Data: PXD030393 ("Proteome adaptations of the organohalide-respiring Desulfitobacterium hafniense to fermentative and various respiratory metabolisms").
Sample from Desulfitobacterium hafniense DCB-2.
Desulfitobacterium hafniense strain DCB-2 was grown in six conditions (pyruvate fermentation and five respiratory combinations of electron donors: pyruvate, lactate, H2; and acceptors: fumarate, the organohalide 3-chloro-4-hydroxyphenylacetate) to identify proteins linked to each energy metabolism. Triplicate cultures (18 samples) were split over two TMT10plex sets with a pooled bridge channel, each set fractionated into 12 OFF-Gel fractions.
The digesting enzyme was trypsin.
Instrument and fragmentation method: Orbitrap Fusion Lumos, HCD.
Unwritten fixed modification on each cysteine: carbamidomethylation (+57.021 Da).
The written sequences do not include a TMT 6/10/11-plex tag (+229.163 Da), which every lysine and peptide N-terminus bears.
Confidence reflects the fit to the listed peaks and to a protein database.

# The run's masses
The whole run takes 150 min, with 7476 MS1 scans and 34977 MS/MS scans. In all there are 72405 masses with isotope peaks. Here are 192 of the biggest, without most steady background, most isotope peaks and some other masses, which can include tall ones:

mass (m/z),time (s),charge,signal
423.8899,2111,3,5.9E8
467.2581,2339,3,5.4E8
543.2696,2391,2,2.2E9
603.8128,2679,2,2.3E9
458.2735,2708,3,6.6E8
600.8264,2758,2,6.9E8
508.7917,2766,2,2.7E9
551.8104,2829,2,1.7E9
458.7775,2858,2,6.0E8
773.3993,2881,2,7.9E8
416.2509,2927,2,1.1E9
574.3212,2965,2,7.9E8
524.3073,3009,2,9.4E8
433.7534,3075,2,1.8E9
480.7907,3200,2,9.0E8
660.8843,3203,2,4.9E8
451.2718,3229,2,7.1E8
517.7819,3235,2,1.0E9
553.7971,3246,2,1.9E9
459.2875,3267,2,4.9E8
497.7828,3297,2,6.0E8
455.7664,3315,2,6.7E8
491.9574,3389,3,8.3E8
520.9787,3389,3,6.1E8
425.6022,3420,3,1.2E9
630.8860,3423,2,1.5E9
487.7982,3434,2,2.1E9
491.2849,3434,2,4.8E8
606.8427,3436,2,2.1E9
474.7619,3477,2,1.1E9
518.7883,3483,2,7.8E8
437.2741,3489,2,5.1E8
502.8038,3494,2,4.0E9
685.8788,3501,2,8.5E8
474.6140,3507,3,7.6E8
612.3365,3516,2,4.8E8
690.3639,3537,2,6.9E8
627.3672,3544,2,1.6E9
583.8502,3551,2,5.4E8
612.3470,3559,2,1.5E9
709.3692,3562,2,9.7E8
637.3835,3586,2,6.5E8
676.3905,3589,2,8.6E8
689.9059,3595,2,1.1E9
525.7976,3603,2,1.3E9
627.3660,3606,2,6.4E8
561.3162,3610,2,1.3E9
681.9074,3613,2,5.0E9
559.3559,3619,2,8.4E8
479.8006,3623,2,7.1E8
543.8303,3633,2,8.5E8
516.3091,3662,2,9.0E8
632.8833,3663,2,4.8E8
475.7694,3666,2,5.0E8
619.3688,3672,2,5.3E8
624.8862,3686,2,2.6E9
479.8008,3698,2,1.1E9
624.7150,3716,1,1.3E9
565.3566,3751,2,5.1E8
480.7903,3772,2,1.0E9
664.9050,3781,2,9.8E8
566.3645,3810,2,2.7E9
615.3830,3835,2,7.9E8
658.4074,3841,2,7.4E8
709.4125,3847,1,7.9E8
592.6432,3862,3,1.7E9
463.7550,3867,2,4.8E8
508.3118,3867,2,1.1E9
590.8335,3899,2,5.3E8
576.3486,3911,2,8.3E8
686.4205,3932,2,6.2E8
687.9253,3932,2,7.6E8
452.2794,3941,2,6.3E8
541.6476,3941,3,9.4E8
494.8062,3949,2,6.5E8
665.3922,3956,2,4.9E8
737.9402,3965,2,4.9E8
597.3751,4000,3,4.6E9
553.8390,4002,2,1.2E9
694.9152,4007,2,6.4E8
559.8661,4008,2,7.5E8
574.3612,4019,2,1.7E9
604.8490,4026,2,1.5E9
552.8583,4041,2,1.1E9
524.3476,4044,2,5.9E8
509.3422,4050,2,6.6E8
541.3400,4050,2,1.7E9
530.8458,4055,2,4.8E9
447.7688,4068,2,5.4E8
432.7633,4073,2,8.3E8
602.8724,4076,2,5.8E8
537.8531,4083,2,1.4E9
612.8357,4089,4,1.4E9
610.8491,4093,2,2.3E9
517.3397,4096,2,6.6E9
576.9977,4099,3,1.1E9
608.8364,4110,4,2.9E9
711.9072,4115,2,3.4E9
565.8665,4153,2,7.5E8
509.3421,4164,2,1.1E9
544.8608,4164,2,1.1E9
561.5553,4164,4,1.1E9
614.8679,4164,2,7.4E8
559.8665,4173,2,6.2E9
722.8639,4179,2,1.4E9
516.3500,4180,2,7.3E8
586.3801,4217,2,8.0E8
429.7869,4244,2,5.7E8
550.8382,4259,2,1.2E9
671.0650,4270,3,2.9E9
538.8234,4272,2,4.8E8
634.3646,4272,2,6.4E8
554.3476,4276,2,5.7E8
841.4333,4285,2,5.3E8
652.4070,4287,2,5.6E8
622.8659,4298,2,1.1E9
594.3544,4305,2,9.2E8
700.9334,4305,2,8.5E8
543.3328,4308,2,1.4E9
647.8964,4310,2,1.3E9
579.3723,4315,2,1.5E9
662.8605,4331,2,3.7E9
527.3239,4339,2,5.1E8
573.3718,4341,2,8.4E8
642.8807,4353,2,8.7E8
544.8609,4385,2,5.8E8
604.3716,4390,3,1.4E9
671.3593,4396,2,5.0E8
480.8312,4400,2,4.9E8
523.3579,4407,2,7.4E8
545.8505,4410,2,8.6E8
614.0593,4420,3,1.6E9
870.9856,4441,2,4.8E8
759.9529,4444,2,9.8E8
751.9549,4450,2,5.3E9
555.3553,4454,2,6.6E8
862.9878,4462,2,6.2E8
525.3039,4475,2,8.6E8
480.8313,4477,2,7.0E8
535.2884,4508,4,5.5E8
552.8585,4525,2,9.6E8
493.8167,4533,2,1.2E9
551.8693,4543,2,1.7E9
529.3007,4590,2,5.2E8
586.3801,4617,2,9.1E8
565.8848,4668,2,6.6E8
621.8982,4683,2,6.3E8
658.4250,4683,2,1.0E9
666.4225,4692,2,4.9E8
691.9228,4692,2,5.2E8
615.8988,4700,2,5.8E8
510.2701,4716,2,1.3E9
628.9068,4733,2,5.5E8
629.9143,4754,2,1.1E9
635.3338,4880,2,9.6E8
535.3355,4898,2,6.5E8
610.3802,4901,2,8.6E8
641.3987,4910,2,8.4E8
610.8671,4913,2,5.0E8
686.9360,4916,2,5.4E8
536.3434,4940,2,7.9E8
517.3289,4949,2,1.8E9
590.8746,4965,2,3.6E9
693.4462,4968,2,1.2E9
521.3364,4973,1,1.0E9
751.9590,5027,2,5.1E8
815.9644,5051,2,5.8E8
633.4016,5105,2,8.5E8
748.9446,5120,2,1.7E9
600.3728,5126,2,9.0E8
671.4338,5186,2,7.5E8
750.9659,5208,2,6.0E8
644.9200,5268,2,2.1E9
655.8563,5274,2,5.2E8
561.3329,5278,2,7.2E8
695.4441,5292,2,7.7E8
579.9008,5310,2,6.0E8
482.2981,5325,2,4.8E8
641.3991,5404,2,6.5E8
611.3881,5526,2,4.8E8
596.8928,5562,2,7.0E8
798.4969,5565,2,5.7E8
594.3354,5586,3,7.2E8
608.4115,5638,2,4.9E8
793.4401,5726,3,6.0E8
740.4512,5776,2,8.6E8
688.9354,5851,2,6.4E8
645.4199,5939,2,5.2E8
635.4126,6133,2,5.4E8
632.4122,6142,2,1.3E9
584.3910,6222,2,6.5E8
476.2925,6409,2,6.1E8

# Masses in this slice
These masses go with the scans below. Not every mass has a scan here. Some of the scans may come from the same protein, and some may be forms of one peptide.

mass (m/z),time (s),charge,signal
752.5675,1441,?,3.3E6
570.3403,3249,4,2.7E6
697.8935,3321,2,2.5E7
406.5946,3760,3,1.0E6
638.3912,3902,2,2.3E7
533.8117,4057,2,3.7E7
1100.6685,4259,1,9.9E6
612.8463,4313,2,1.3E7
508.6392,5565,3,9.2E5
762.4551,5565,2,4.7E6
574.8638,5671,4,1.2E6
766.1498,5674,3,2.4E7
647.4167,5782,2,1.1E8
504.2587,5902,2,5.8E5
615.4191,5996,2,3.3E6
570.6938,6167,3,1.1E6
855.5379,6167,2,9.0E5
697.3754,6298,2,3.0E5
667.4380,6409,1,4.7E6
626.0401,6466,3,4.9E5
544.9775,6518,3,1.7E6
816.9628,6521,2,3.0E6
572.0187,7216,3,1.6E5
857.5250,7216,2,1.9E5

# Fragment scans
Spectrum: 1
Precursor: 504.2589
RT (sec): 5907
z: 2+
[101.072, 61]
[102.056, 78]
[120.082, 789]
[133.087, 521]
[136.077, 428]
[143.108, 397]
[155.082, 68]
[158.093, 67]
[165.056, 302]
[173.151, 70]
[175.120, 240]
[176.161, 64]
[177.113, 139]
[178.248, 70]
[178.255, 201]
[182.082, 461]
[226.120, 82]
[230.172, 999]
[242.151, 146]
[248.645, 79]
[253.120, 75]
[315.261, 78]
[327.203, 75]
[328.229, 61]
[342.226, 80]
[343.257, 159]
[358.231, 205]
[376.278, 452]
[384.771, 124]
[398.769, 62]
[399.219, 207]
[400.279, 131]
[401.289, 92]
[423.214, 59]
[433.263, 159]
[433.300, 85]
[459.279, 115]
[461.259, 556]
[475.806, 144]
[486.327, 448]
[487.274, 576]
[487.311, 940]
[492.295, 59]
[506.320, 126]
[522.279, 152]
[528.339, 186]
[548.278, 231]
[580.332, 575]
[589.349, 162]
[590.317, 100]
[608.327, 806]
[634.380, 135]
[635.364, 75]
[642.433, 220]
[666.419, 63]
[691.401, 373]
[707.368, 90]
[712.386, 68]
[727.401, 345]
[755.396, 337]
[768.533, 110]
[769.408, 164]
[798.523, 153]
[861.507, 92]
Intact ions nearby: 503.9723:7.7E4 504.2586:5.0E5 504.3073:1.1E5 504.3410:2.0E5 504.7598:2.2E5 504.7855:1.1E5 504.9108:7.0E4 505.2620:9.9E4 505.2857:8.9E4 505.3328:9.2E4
Matches:
  SGSFFAY [90%]
Fragment assignments: 182.082 y1, 253.120 y2, 461.259 b3, 608.327 b4, 755.396 b5, 590.317 b4-H2O, 433.263 a3, 580.332 a4, 727.401 a5, 120.082 imm F, 136.077 imm Y, 230.172 intact tag

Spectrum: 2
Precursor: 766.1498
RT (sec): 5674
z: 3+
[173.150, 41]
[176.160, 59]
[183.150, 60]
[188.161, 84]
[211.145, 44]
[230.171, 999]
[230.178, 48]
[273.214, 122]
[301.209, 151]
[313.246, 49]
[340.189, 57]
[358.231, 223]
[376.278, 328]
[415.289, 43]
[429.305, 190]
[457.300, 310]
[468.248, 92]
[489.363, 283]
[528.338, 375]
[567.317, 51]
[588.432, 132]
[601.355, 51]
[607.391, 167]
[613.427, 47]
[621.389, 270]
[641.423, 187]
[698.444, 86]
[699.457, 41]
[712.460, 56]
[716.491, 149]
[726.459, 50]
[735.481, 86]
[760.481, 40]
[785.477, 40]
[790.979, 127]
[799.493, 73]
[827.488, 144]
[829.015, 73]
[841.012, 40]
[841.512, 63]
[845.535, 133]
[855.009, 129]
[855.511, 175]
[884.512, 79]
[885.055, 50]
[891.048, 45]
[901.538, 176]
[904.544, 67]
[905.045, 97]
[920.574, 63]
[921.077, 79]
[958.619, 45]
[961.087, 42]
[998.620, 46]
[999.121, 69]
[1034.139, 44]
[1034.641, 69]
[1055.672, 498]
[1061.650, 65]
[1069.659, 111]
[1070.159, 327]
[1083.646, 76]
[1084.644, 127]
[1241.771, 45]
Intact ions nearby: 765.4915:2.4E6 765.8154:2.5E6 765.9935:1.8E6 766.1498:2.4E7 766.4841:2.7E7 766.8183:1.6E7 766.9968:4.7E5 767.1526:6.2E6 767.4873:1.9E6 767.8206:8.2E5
Matches:
  AGVALGEGKPLEQVLK [99%]
Fragment assignments: 376.278 y1, 489.363 y2, 588.432 y3, 716.491 y4, 845.535 y5, 958.619 y6, 1055.672 y7, 735.481 y9++, 885.055 y12++, 920.574 y13++, 998.620 y15++, 301.209 b1, 358.231 b2, 457.300 b3, 528.338 b4, 641.423 b5, 698.444 b6, 827.488 b7, 884.512 b8, 1241.771 b9, 621.389 b9++, 726.459 b11++, 790.979 b12++, 855.009 b13++, 904.544 b14++, 961.087 b15++, 273.214 a1, 429.305 a3, 613.427 a5, 799.493 a7, 760.481 prec-NH3+++, 183.150 internal PL-CO, 211.145 internal PL, 340.189 internal PLE, 415.289 internal GK, 468.248 internal PLEQ, 567.317 internal PLEQV, 601.355 internal GEGK, 230.171 intact tag, 855.511 b13++ isotope, 905.045 b14++ isotope, 921.077 y13++ isotope, 999.121 y15++ isotope

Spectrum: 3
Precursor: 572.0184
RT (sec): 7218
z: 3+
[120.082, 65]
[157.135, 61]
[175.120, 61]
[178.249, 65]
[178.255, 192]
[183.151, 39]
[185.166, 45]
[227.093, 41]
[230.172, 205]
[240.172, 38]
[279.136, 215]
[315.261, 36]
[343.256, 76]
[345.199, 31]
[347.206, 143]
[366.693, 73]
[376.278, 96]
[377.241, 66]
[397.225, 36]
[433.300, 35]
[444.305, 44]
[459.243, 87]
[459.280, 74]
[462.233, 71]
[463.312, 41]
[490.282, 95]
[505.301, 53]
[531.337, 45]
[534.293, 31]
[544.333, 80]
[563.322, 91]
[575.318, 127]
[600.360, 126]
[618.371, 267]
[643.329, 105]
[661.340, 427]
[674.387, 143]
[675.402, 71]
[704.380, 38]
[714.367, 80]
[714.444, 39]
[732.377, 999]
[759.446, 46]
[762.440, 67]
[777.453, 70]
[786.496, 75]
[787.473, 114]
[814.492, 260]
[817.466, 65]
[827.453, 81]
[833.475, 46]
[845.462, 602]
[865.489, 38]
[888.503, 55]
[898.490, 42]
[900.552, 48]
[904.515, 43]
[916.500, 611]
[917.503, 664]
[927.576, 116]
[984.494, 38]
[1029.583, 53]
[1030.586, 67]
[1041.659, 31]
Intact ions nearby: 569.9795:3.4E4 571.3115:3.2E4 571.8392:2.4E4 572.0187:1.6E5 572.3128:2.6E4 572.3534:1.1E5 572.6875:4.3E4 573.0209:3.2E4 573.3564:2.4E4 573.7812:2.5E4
Matches:
  ITSSPVLLVLDATR [99%]
Fragment assignments: 175.120 y1, 347.206 y3, 462.233 y4, 575.318 y5, 674.387 y6, 787.473 y7, 900.552 y8, 343.256 b1, 444.305 b2, 531.337 b3, 618.371 b4, 814.492 b6, 927.576 b7, 600.360 b4-H2O, 315.261 a1, 786.496 a6, 230.172 intact tag

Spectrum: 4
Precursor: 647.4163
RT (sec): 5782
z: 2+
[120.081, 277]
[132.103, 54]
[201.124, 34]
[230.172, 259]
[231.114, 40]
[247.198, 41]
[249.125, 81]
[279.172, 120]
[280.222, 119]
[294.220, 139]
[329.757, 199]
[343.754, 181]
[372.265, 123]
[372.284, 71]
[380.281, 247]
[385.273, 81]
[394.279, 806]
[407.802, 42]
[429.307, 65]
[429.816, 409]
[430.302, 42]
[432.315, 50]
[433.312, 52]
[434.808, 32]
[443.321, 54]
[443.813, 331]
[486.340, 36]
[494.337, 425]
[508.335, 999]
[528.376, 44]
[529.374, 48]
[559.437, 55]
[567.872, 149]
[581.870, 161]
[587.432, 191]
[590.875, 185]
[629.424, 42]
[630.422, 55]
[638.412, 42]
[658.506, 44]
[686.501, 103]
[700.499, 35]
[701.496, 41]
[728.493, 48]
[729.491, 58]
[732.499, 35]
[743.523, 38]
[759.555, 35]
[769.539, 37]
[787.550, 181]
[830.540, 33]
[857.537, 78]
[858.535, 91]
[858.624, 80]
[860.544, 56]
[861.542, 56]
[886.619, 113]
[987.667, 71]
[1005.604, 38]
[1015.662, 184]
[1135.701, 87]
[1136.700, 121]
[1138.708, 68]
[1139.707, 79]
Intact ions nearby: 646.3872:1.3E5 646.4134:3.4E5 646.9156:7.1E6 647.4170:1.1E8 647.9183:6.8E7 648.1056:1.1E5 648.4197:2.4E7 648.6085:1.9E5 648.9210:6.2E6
Matches:
  KVTVEFI [99%]
Fragment assignments: 132.103 y1, 279.172 y2, 587.432 b1, 686.501 b2, 787.550 b3, 886.619 b4, 443.813 b4++, 1015.662 b5, 508.335 b5++, 581.870 b6++, 769.539 b3-H2O, 434.808 b4-H2O++, 559.437 a1, 658.506 a2, 759.555 a3, 858.624 a4, 987.667 a5, 638.412 prec-H2O++, 120.081 imm F, 230.172 intact tag

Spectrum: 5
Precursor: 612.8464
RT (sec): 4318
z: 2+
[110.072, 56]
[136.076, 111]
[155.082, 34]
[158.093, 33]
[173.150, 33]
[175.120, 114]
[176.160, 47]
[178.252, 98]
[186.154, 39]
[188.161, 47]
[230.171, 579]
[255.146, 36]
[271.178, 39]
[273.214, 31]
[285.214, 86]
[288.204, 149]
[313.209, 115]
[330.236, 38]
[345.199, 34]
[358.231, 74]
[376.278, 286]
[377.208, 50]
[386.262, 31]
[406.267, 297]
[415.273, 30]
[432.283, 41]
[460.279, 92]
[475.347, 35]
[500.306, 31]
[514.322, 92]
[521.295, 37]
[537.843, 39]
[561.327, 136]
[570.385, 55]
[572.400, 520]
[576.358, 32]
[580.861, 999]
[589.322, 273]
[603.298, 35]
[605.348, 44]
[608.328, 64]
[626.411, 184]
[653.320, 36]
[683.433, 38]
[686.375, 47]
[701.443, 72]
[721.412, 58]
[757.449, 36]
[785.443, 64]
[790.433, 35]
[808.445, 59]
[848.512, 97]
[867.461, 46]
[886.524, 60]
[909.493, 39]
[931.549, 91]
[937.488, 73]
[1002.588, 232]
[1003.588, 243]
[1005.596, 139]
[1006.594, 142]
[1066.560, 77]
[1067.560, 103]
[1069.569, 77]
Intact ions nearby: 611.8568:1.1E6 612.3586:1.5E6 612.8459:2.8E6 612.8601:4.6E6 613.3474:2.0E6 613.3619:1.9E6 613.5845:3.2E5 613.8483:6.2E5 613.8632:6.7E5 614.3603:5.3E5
Matches:
  QYSLSEIR [90%]
Fragment assignments: 175.120 y1, 288.204 y2, 867.461 y7, 358.231 b1, 521.295 b2, 608.328 b3, 721.412 b4, 808.445 b5, 937.488 b6, 158.093 y1-NH3, 271.178 y2-NH3, 790.433 b5-H2O, 330.236 a1, 909.493 a6, 136.076 imm Y, 230.171 intact tag

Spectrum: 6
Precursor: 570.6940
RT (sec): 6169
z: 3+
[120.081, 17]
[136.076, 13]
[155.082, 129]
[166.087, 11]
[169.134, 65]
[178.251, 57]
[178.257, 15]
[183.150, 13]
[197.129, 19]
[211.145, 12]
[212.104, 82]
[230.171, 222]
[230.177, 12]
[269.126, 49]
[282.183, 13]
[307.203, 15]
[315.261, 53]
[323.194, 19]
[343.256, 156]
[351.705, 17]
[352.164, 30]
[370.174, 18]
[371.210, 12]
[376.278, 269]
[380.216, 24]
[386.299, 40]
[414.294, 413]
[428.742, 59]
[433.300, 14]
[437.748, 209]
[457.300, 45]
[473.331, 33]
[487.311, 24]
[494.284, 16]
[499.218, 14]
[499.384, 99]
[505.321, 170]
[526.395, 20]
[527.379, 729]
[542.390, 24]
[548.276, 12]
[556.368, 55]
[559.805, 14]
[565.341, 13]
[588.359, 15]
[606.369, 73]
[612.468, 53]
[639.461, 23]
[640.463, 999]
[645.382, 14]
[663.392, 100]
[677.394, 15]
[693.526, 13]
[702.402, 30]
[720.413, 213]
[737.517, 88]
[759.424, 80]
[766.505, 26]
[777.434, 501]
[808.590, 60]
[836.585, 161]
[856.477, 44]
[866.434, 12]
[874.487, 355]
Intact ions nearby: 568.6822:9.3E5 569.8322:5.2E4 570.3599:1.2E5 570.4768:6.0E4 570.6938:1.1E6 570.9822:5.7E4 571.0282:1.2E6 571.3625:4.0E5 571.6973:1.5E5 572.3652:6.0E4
Matches:
  LAILPVPGGGTEK [99%]
Fragment assignments: 376.278 y1, 505.321 y2, 606.369 y3, 663.392 y4, 720.413 y5, 777.434 y6, 874.487 y7, 437.748 y7++, 343.256 b1, 414.294 b2, 527.379 b3, 640.463 b4, 737.517 b5, 836.585 b6, 487.311 y2-H2O, 588.359 y3-H2O, 645.382 y4-H2O, 323.194 y4-H2O++, 702.402 y5-H2O, 351.705 y5-H2O++, 759.424 y6-H2O, 380.216 y6-H2O++, 856.477 y7-H2O, 428.742 y7-H2O++, 315.261 a1, 386.299 a2, 499.384 a3, 612.468 a4, 808.590 a6, 155.082 internal PG, 169.134 internal PV-CO, 183.150 internal LP-CO, 197.129 internal PV, 211.145 internal LP, 212.104 internal PGG, 269.126 internal PGGG, 370.174 internal PGGGT, 499.218 internal PGGGTE, 230.171 intact tag

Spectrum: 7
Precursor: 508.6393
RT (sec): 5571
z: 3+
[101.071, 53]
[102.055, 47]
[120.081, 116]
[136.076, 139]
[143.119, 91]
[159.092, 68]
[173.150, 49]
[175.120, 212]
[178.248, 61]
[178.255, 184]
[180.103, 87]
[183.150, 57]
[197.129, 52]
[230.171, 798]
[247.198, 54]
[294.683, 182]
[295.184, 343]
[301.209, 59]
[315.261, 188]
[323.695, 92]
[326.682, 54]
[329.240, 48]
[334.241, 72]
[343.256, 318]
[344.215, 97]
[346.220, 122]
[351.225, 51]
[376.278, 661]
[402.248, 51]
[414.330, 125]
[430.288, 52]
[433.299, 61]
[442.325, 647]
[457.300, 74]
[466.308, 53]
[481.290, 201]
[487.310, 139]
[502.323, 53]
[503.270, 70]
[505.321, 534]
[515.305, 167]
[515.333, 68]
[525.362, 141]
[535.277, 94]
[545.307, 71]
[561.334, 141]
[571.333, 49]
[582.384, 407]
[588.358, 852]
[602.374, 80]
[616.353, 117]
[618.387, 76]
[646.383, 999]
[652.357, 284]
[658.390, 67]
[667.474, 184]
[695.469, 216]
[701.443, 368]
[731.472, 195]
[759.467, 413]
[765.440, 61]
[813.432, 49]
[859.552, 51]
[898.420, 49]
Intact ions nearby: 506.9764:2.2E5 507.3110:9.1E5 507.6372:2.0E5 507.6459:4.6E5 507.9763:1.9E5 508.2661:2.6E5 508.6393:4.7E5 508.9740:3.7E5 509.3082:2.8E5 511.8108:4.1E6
Matches:
  LVM[+15.9949]GLIM[+15.9949]EK [99%]
Fragment assignments: 376.278 y1, 505.321 y2, 652.357 y3, 326.682 y3++, 765.440 y4, 343.256 b1, 442.325 b2, 646.383 b4, 759.467 b5, 487.310 y2-H2O, 588.358 y3-CH4SO, 294.683 y3-CH4SO++, 701.443 y4-CH4SO, 525.362 b3-CH4SO, 582.384 b4-CH4SO, 695.469 b5-CH4SO, 315.261 a1, 414.330 a2, 618.387 a4, 731.472 a5, 102.055 imm E, 230.171 intact tag

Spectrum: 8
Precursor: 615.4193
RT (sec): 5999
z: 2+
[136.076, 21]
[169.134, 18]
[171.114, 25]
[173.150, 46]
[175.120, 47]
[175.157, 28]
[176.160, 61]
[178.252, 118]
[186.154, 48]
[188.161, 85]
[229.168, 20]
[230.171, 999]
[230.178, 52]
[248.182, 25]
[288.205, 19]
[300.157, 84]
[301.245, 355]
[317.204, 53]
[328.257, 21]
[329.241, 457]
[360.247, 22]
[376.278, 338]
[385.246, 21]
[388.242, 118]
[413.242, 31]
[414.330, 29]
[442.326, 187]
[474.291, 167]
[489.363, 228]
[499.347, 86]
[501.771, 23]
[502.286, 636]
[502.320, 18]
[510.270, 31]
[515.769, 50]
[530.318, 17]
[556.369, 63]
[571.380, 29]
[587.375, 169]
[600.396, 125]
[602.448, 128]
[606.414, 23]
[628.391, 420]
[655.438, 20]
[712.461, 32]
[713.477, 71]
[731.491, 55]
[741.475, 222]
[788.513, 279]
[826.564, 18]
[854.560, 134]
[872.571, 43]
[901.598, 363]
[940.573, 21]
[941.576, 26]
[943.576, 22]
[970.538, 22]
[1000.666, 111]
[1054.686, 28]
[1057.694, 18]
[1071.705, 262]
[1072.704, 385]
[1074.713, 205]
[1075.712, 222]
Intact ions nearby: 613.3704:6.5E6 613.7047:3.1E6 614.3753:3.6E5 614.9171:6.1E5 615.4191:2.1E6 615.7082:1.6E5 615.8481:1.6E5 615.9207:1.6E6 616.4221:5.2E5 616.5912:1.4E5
Matches:
  VLGEILK [99%]
Fragment assignments: 376.278 y1, 489.363 y2, 602.448 y3, 731.491 y4, 788.513 y5, 901.598 y6, 329.241 b1, 442.326 b2, 499.347 b3, 628.391 b4, 741.475 b5, 854.560 b6, 713.477 y4-H2O, 301.245 a1, 414.330 a2, 600.396 a4, 826.564 a6, 606.414 prec-H2O++, 171.114 internal LG, 300.157 internal LGE, 413.242 internal LGEI, 230.171 intact tag

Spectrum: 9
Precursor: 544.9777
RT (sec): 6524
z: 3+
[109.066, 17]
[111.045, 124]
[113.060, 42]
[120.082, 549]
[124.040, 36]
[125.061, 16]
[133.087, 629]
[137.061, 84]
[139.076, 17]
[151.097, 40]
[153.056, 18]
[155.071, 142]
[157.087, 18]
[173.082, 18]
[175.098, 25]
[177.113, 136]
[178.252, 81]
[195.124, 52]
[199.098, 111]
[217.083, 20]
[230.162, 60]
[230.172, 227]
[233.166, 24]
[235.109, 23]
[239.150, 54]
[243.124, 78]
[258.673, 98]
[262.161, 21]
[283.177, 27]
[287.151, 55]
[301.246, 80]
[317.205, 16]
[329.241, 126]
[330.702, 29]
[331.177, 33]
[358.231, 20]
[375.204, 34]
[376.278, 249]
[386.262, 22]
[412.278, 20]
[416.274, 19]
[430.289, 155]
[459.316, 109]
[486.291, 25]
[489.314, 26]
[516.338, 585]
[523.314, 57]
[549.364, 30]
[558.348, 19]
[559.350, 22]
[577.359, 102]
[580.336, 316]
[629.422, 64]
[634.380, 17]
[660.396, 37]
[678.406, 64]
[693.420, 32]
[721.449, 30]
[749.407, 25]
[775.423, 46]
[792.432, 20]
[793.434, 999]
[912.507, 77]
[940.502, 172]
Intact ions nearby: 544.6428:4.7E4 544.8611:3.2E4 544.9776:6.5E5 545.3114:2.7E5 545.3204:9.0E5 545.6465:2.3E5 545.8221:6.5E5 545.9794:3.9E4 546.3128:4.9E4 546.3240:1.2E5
Matches:
  VTFTDFLGM[+15.9949]K [99%]
Fragment assignments: 376.278 y1, 523.314 y2, 262.161 y2++, 580.336 y3, 693.420 y4, 329.241 b1, 430.289 b2, 577.359 b3, 678.406 b4, 793.434 b5, 940.502 b6, 459.316 y2-CH4SO, 230.162 y2-CH4SO++, 516.338 y3-CH4SO, 629.422 y4-CH4SO, 412.278 b2-H2O, 559.350 b3-H2O, 660.396 b4-H2O, 775.423 b5-H2O, 301.246 a1, 549.364 a3, 912.507 a6, 217.083 internal TD, 120.082 imm F, 230.172 intact tag

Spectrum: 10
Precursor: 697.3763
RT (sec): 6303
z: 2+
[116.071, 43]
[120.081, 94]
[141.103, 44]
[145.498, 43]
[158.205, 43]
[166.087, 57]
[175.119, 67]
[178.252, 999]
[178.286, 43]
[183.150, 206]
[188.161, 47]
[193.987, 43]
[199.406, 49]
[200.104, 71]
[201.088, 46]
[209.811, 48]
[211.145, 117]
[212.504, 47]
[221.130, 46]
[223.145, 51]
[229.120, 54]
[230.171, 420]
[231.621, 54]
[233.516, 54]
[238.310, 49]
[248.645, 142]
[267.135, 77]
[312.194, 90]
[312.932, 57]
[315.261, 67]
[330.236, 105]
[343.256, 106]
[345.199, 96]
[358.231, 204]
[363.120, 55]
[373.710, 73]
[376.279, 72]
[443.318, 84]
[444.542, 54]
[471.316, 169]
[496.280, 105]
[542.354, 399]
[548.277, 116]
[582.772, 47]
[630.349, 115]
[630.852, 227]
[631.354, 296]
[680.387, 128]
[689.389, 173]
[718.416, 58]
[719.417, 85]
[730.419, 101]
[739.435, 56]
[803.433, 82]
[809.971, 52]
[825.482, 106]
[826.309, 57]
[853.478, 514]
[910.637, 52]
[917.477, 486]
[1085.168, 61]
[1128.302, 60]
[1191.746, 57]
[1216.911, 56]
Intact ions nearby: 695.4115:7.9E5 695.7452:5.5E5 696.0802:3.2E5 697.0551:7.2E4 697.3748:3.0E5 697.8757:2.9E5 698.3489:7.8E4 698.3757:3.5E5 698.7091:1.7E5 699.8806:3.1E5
Matches:
  LGAAM[+15.9949]GGNPLTF [99%]
Fragment assignments: 166.087 y1, 267.135 y2, 343.256 b1, 471.316 b3, 542.354 b4, 689.389 b5, 803.433 b7, 917.477 b8, 739.435 b7-CH4SO, 853.478 b8-CH4SO, 315.261 a1, 443.318 a3, 200.104 internal GAA, 312.194 internal PLT, 120.081 imm F, 230.171 intact tag

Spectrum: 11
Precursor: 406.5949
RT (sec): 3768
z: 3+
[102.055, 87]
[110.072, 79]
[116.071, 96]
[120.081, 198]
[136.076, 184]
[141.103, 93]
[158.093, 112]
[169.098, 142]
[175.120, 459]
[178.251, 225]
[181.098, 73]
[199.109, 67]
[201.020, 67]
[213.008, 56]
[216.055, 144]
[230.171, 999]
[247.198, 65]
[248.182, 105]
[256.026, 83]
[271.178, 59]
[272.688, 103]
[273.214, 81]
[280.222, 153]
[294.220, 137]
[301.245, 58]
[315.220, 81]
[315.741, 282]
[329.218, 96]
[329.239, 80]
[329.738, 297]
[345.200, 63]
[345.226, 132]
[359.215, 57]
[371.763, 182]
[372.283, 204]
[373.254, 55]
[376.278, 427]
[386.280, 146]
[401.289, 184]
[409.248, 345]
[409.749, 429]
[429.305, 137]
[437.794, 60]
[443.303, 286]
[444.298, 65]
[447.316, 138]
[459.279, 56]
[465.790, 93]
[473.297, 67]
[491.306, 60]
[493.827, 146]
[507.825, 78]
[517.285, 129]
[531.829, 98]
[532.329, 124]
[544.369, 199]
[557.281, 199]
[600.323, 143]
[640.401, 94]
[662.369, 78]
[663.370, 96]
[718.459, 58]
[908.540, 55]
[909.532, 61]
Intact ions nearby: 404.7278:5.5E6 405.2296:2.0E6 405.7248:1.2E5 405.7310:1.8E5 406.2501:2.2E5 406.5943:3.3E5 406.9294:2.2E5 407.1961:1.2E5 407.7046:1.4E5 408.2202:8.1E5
Matches: unknown

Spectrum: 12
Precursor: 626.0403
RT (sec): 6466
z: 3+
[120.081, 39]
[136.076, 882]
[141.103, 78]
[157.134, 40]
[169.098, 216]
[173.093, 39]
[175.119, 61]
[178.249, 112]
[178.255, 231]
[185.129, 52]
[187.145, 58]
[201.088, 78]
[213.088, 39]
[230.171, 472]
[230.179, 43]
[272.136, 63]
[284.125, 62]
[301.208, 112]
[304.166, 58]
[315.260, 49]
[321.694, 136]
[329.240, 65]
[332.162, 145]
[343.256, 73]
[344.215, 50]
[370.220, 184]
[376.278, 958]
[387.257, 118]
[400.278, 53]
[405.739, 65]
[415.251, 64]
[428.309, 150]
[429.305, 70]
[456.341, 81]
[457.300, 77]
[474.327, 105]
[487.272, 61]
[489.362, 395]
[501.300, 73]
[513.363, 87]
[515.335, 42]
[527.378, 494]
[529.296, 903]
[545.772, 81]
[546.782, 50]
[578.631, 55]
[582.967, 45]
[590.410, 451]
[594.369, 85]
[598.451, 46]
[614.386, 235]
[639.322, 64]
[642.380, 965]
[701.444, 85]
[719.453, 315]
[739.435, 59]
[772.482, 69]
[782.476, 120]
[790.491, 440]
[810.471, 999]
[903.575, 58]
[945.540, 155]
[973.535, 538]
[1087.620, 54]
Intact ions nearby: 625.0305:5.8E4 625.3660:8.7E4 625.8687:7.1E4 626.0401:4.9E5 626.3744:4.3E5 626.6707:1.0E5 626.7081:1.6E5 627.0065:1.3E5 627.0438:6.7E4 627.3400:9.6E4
Matches:
  ANNLPAYIAETIK [99%]
Fragment assignments: 376.278 y1, 489.362 y2, 590.410 y3, 719.453 y4, 790.491 y5, 903.575 y6, 301.208 b1, 415.251 b2, 529.296 b3, 642.380 b4, 739.435 b5, 810.471 b6, 973.535 b7, 701.444 y4-H2O, 772.482 y5-H2O, 387.257 a2, 501.300 a3, 614.386 a4, 782.476 a6, 945.540 a7, 141.103 internal PA-CO, 157.134 internal IA-CO, 169.098 internal PA, 173.093 internal AE-CO, 185.129 internal IA, 201.088 internal AE, 332.162 internal PAY, 136.076 imm Y, 230.171 intact tag

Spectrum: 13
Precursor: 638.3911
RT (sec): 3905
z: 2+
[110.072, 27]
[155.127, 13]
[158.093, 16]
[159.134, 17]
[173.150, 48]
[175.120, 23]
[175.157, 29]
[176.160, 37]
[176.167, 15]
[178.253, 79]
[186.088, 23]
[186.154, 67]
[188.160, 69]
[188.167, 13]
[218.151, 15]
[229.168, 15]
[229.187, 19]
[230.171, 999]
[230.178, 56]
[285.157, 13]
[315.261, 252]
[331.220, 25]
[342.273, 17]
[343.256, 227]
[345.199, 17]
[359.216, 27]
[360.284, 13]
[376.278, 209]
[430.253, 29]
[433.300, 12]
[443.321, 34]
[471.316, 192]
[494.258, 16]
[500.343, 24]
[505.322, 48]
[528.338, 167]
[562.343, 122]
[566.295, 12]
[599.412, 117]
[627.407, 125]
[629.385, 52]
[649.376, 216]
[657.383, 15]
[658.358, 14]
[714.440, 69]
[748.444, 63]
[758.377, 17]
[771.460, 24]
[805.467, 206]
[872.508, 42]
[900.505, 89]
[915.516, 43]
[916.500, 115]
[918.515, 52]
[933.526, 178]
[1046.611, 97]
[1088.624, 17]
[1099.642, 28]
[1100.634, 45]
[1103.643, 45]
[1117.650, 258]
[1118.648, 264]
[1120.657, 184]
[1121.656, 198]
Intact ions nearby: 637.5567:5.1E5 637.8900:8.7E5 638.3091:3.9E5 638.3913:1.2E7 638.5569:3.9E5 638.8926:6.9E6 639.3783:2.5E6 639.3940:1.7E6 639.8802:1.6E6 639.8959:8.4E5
Matches:
  IQGVSGEK [99%]
Fragment assignments: 376.278 y1, 505.322 y2, 562.343 y3, 649.376 y4, 748.444 y5, 805.467 y6, 933.526 y7, 343.256 b1, 471.316 b2, 528.338 b3, 627.407 b4, 714.440 b5, 771.460 b6, 900.505 b7, 915.516 y7-H2O, 916.500 y7-NH3, 315.261 a1, 443.321 a2, 500.343 a3, 599.412 a4, 872.508 a7, 629.385 prec-H2O++, 158.093 internal QG-CO, 186.088 internal QG, 285.157 internal QGV, 230.171 intact tag

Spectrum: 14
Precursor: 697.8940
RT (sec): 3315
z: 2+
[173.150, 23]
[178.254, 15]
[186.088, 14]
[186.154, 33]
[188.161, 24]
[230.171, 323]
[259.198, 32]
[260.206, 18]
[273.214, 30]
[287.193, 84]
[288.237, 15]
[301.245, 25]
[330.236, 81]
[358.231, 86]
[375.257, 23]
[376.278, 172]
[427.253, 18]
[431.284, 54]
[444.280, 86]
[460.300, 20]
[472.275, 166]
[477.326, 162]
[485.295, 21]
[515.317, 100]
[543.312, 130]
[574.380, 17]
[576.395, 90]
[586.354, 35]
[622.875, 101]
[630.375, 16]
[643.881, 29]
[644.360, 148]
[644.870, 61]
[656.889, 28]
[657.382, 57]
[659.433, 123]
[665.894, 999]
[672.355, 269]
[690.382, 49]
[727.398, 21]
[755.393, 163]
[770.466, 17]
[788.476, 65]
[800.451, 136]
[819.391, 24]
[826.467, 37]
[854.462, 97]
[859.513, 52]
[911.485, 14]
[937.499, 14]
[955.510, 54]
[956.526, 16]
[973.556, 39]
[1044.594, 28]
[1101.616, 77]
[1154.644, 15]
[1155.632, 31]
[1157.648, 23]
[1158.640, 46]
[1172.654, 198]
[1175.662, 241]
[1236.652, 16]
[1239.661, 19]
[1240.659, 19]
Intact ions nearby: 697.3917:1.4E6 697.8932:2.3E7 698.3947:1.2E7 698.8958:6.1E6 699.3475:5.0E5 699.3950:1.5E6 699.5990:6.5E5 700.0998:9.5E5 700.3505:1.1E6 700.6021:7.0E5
Matches:
  GANLGEM[+15.9949]TK [55%]
  something else [45%]
Fragment assignments: 376.278 y1, 477.326 y2, 287.193 b1, 358.231 b2, 472.275 b3, 460.300 y2-NH3, 859.513 y6-CH4SO, 973.556 y7-CH4SO, 1044.594 y8-CH4SO, 854.462 b7-CH4SO, 955.510 b8-CH4SO, 259.198 a1, 330.236 a2, 444.280 a3, 665.894 prec-CH4SO++, 230.171 intact tag

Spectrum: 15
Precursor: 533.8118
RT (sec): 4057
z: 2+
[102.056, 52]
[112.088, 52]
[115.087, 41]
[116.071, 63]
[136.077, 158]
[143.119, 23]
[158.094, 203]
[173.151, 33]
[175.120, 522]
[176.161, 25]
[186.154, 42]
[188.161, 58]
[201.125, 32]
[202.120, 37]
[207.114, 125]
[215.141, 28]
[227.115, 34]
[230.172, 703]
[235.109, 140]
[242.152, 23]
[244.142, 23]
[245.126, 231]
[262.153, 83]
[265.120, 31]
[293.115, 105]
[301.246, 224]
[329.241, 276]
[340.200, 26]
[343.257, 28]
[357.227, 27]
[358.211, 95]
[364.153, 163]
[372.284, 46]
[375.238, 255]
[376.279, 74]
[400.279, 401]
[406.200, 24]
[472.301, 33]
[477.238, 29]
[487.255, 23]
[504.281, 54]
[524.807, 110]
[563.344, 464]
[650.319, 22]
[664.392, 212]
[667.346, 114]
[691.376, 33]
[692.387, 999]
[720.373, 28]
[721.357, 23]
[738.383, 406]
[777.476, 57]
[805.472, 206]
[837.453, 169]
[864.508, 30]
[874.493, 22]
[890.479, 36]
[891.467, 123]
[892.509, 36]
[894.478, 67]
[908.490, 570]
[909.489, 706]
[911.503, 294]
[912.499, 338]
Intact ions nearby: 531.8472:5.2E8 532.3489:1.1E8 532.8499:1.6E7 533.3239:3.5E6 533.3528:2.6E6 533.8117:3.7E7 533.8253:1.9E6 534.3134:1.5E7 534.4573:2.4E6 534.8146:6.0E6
Matches:
  VAYELSR [99%]
Fragment assignments: 175.120 y1, 262.153 y2, 375.238 y3, 504.281 y4, 667.346 y5, 738.383 y6, 329.241 b1, 400.279 b2, 563.344 b3, 692.387 b4, 805.472 b5, 892.509 b6, 158.094 y1-NH3, 244.142 y2-H2O, 245.126 y2-NH3, 357.227 y3-H2O, 358.211 y3-NH3, 487.255 y4-NH3, 650.319 y5-NH3, 720.373 y6-H2O, 721.357 y6-NH3, 874.493 b6-H2O, 301.246 a1, 372.284 a2, 664.392 a4, 777.476 a5, 864.508 a6, 524.807 prec-H2O++, 201.125 internal LS, 207.114 internal AY-CO, 235.109 internal AY, 265.120 internal YE-CO, 293.115 internal YE, 364.153 internal AYE, 406.200 internal YEL, 477.238 internal AYEL, 102.056 imm E, 112.088 imm R-NH3, 136.077 imm Y, 230.172 intact tag

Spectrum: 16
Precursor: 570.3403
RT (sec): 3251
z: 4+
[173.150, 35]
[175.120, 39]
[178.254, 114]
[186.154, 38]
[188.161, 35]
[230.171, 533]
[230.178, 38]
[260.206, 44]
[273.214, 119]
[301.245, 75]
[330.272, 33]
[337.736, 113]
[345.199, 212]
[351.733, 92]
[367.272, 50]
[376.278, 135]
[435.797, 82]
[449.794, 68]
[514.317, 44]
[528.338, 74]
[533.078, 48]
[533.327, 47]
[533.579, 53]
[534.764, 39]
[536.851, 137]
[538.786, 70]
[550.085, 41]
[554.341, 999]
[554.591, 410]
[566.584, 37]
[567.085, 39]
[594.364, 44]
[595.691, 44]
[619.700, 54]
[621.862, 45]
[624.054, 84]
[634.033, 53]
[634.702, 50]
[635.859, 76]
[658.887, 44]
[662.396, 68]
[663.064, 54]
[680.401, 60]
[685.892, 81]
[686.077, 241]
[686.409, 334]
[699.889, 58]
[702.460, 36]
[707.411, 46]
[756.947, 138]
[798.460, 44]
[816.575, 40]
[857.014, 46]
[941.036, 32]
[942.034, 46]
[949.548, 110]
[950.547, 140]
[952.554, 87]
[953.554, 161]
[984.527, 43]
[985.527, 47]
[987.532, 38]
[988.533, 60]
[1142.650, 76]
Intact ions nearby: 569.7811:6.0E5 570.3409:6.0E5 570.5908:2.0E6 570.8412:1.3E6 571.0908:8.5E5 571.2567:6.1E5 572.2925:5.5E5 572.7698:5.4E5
Matches:
  DKPVEDQQM[+15.9949]KK [90%]
Fragment assignments: 376.278 y1, 367.272 y2++, 345.199 b1, 702.460 b2, 351.733 b2++, 449.794 b4++, 514.317 b5++, 1142.650 b6, 635.859 b7++, 699.889 b8++, 816.575 y3-CH4SO, 554.341 prec-CH4SO++++, 230.171 intact tag, 554.591 prec-CH4SO++++ isotope

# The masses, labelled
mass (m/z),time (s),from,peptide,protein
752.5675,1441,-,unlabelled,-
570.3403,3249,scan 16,DKPVEDQQM[+15.9949]KK,Peptidyl-prolyl cis-trans isomerase (B8FYU7)
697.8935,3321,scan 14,GANLGEM[+15.9949]TK (uncertain),"Pyruvate phosphate dikinase PEP/pyruvate-binding (B8FZV3), if the peptide is right"
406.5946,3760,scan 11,unlabelled,-
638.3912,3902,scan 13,IQGVSGEK,Cell division protein (B8FYU4)
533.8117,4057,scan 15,VAYELSR,gpsA
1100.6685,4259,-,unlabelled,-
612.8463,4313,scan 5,QYSLSEIR,Cell division protein (B8FYU4)
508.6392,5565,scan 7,LVM[+15.9949]GLIM[+15.9949]EK,Cell division protein (B8FYU4)
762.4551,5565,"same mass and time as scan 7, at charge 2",LVM[+15.9949]GLIM[+15.9949]EK,Cell division protein (B8FYU4)
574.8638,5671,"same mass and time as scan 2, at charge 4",AGVALGEGKPLEQVLK,gpsA
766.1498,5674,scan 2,AGVALGEGKPLEQVLK,gpsA
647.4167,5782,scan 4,KVTVEFI,Peptidyl-prolyl cis-trans isomerase (B8FYU7)
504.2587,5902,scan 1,SGSFFAY,Cell division protein (B8FYU4)
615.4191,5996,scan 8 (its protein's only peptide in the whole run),VLGEILK,2'-5' RNA ligase (B8G0E5) (rests on one peptide)
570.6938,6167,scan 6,LAILPVPGGGTEK,Pyruvate phosphate dikinase PEP/pyruvate-binding (B8FZV3)
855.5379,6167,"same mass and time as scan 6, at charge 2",LAILPVPGGGTEK,Pyruvate phosphate dikinase PEP/pyruvate-binding (B8FZV3)
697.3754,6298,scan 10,LGAAM[+15.9949]GGNPLTF,gpsA
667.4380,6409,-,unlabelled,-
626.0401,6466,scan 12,ANNLPAYIAETIK,Pyruvate phosphate dikinase PEP/pyruvate-binding (B8FZV3)
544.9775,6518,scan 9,VTFTDFLGM[+15.9949]K,Cell division protein (B8FYU4)
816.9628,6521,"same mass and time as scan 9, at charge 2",VTFTDFLGM[+15.9949]K,Cell division protein (B8FYU4)
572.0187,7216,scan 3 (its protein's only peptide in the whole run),ITSSPVLLVLDATR,cbiA (rests on one peptide)
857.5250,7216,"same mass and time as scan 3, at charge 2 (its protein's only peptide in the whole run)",ITSSPVLLVLDATR,cbiA (rests on one peptide)

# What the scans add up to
- Scans 1, 5, 7, 9 and 13: 5 peptides of Cell division protein (Dhaf_2994, B8FYU4). These scans cover residues 13-21, 226-232, 270-279, 352-359 and 544-551 of its 704 residues.
- Scans 2, 10 and 15: 3 peptides of Glycerol-3-phosphate dehydrogenase [NAD(P)+] (gpsA, Q24VA4). These scans cover residues 222-233, 256-271 and 285-291 of its 352 residues.
- Scans 4 and 16: 2 peptides of Peptidyl-prolyl cis-trans isomerase (Dhaf_2997, B8FYU7). These scans cover residues 153-169 of its 169 residues.
- Scans 6 and 12: 2 peptides of Pyruvate phosphate dikinase PEP/pyruvate-binding (Dhaf_1117, B8FZV3). These scans cover residues 54-66 and 244-256 of its 891 residues. Scan 14 may belong here too.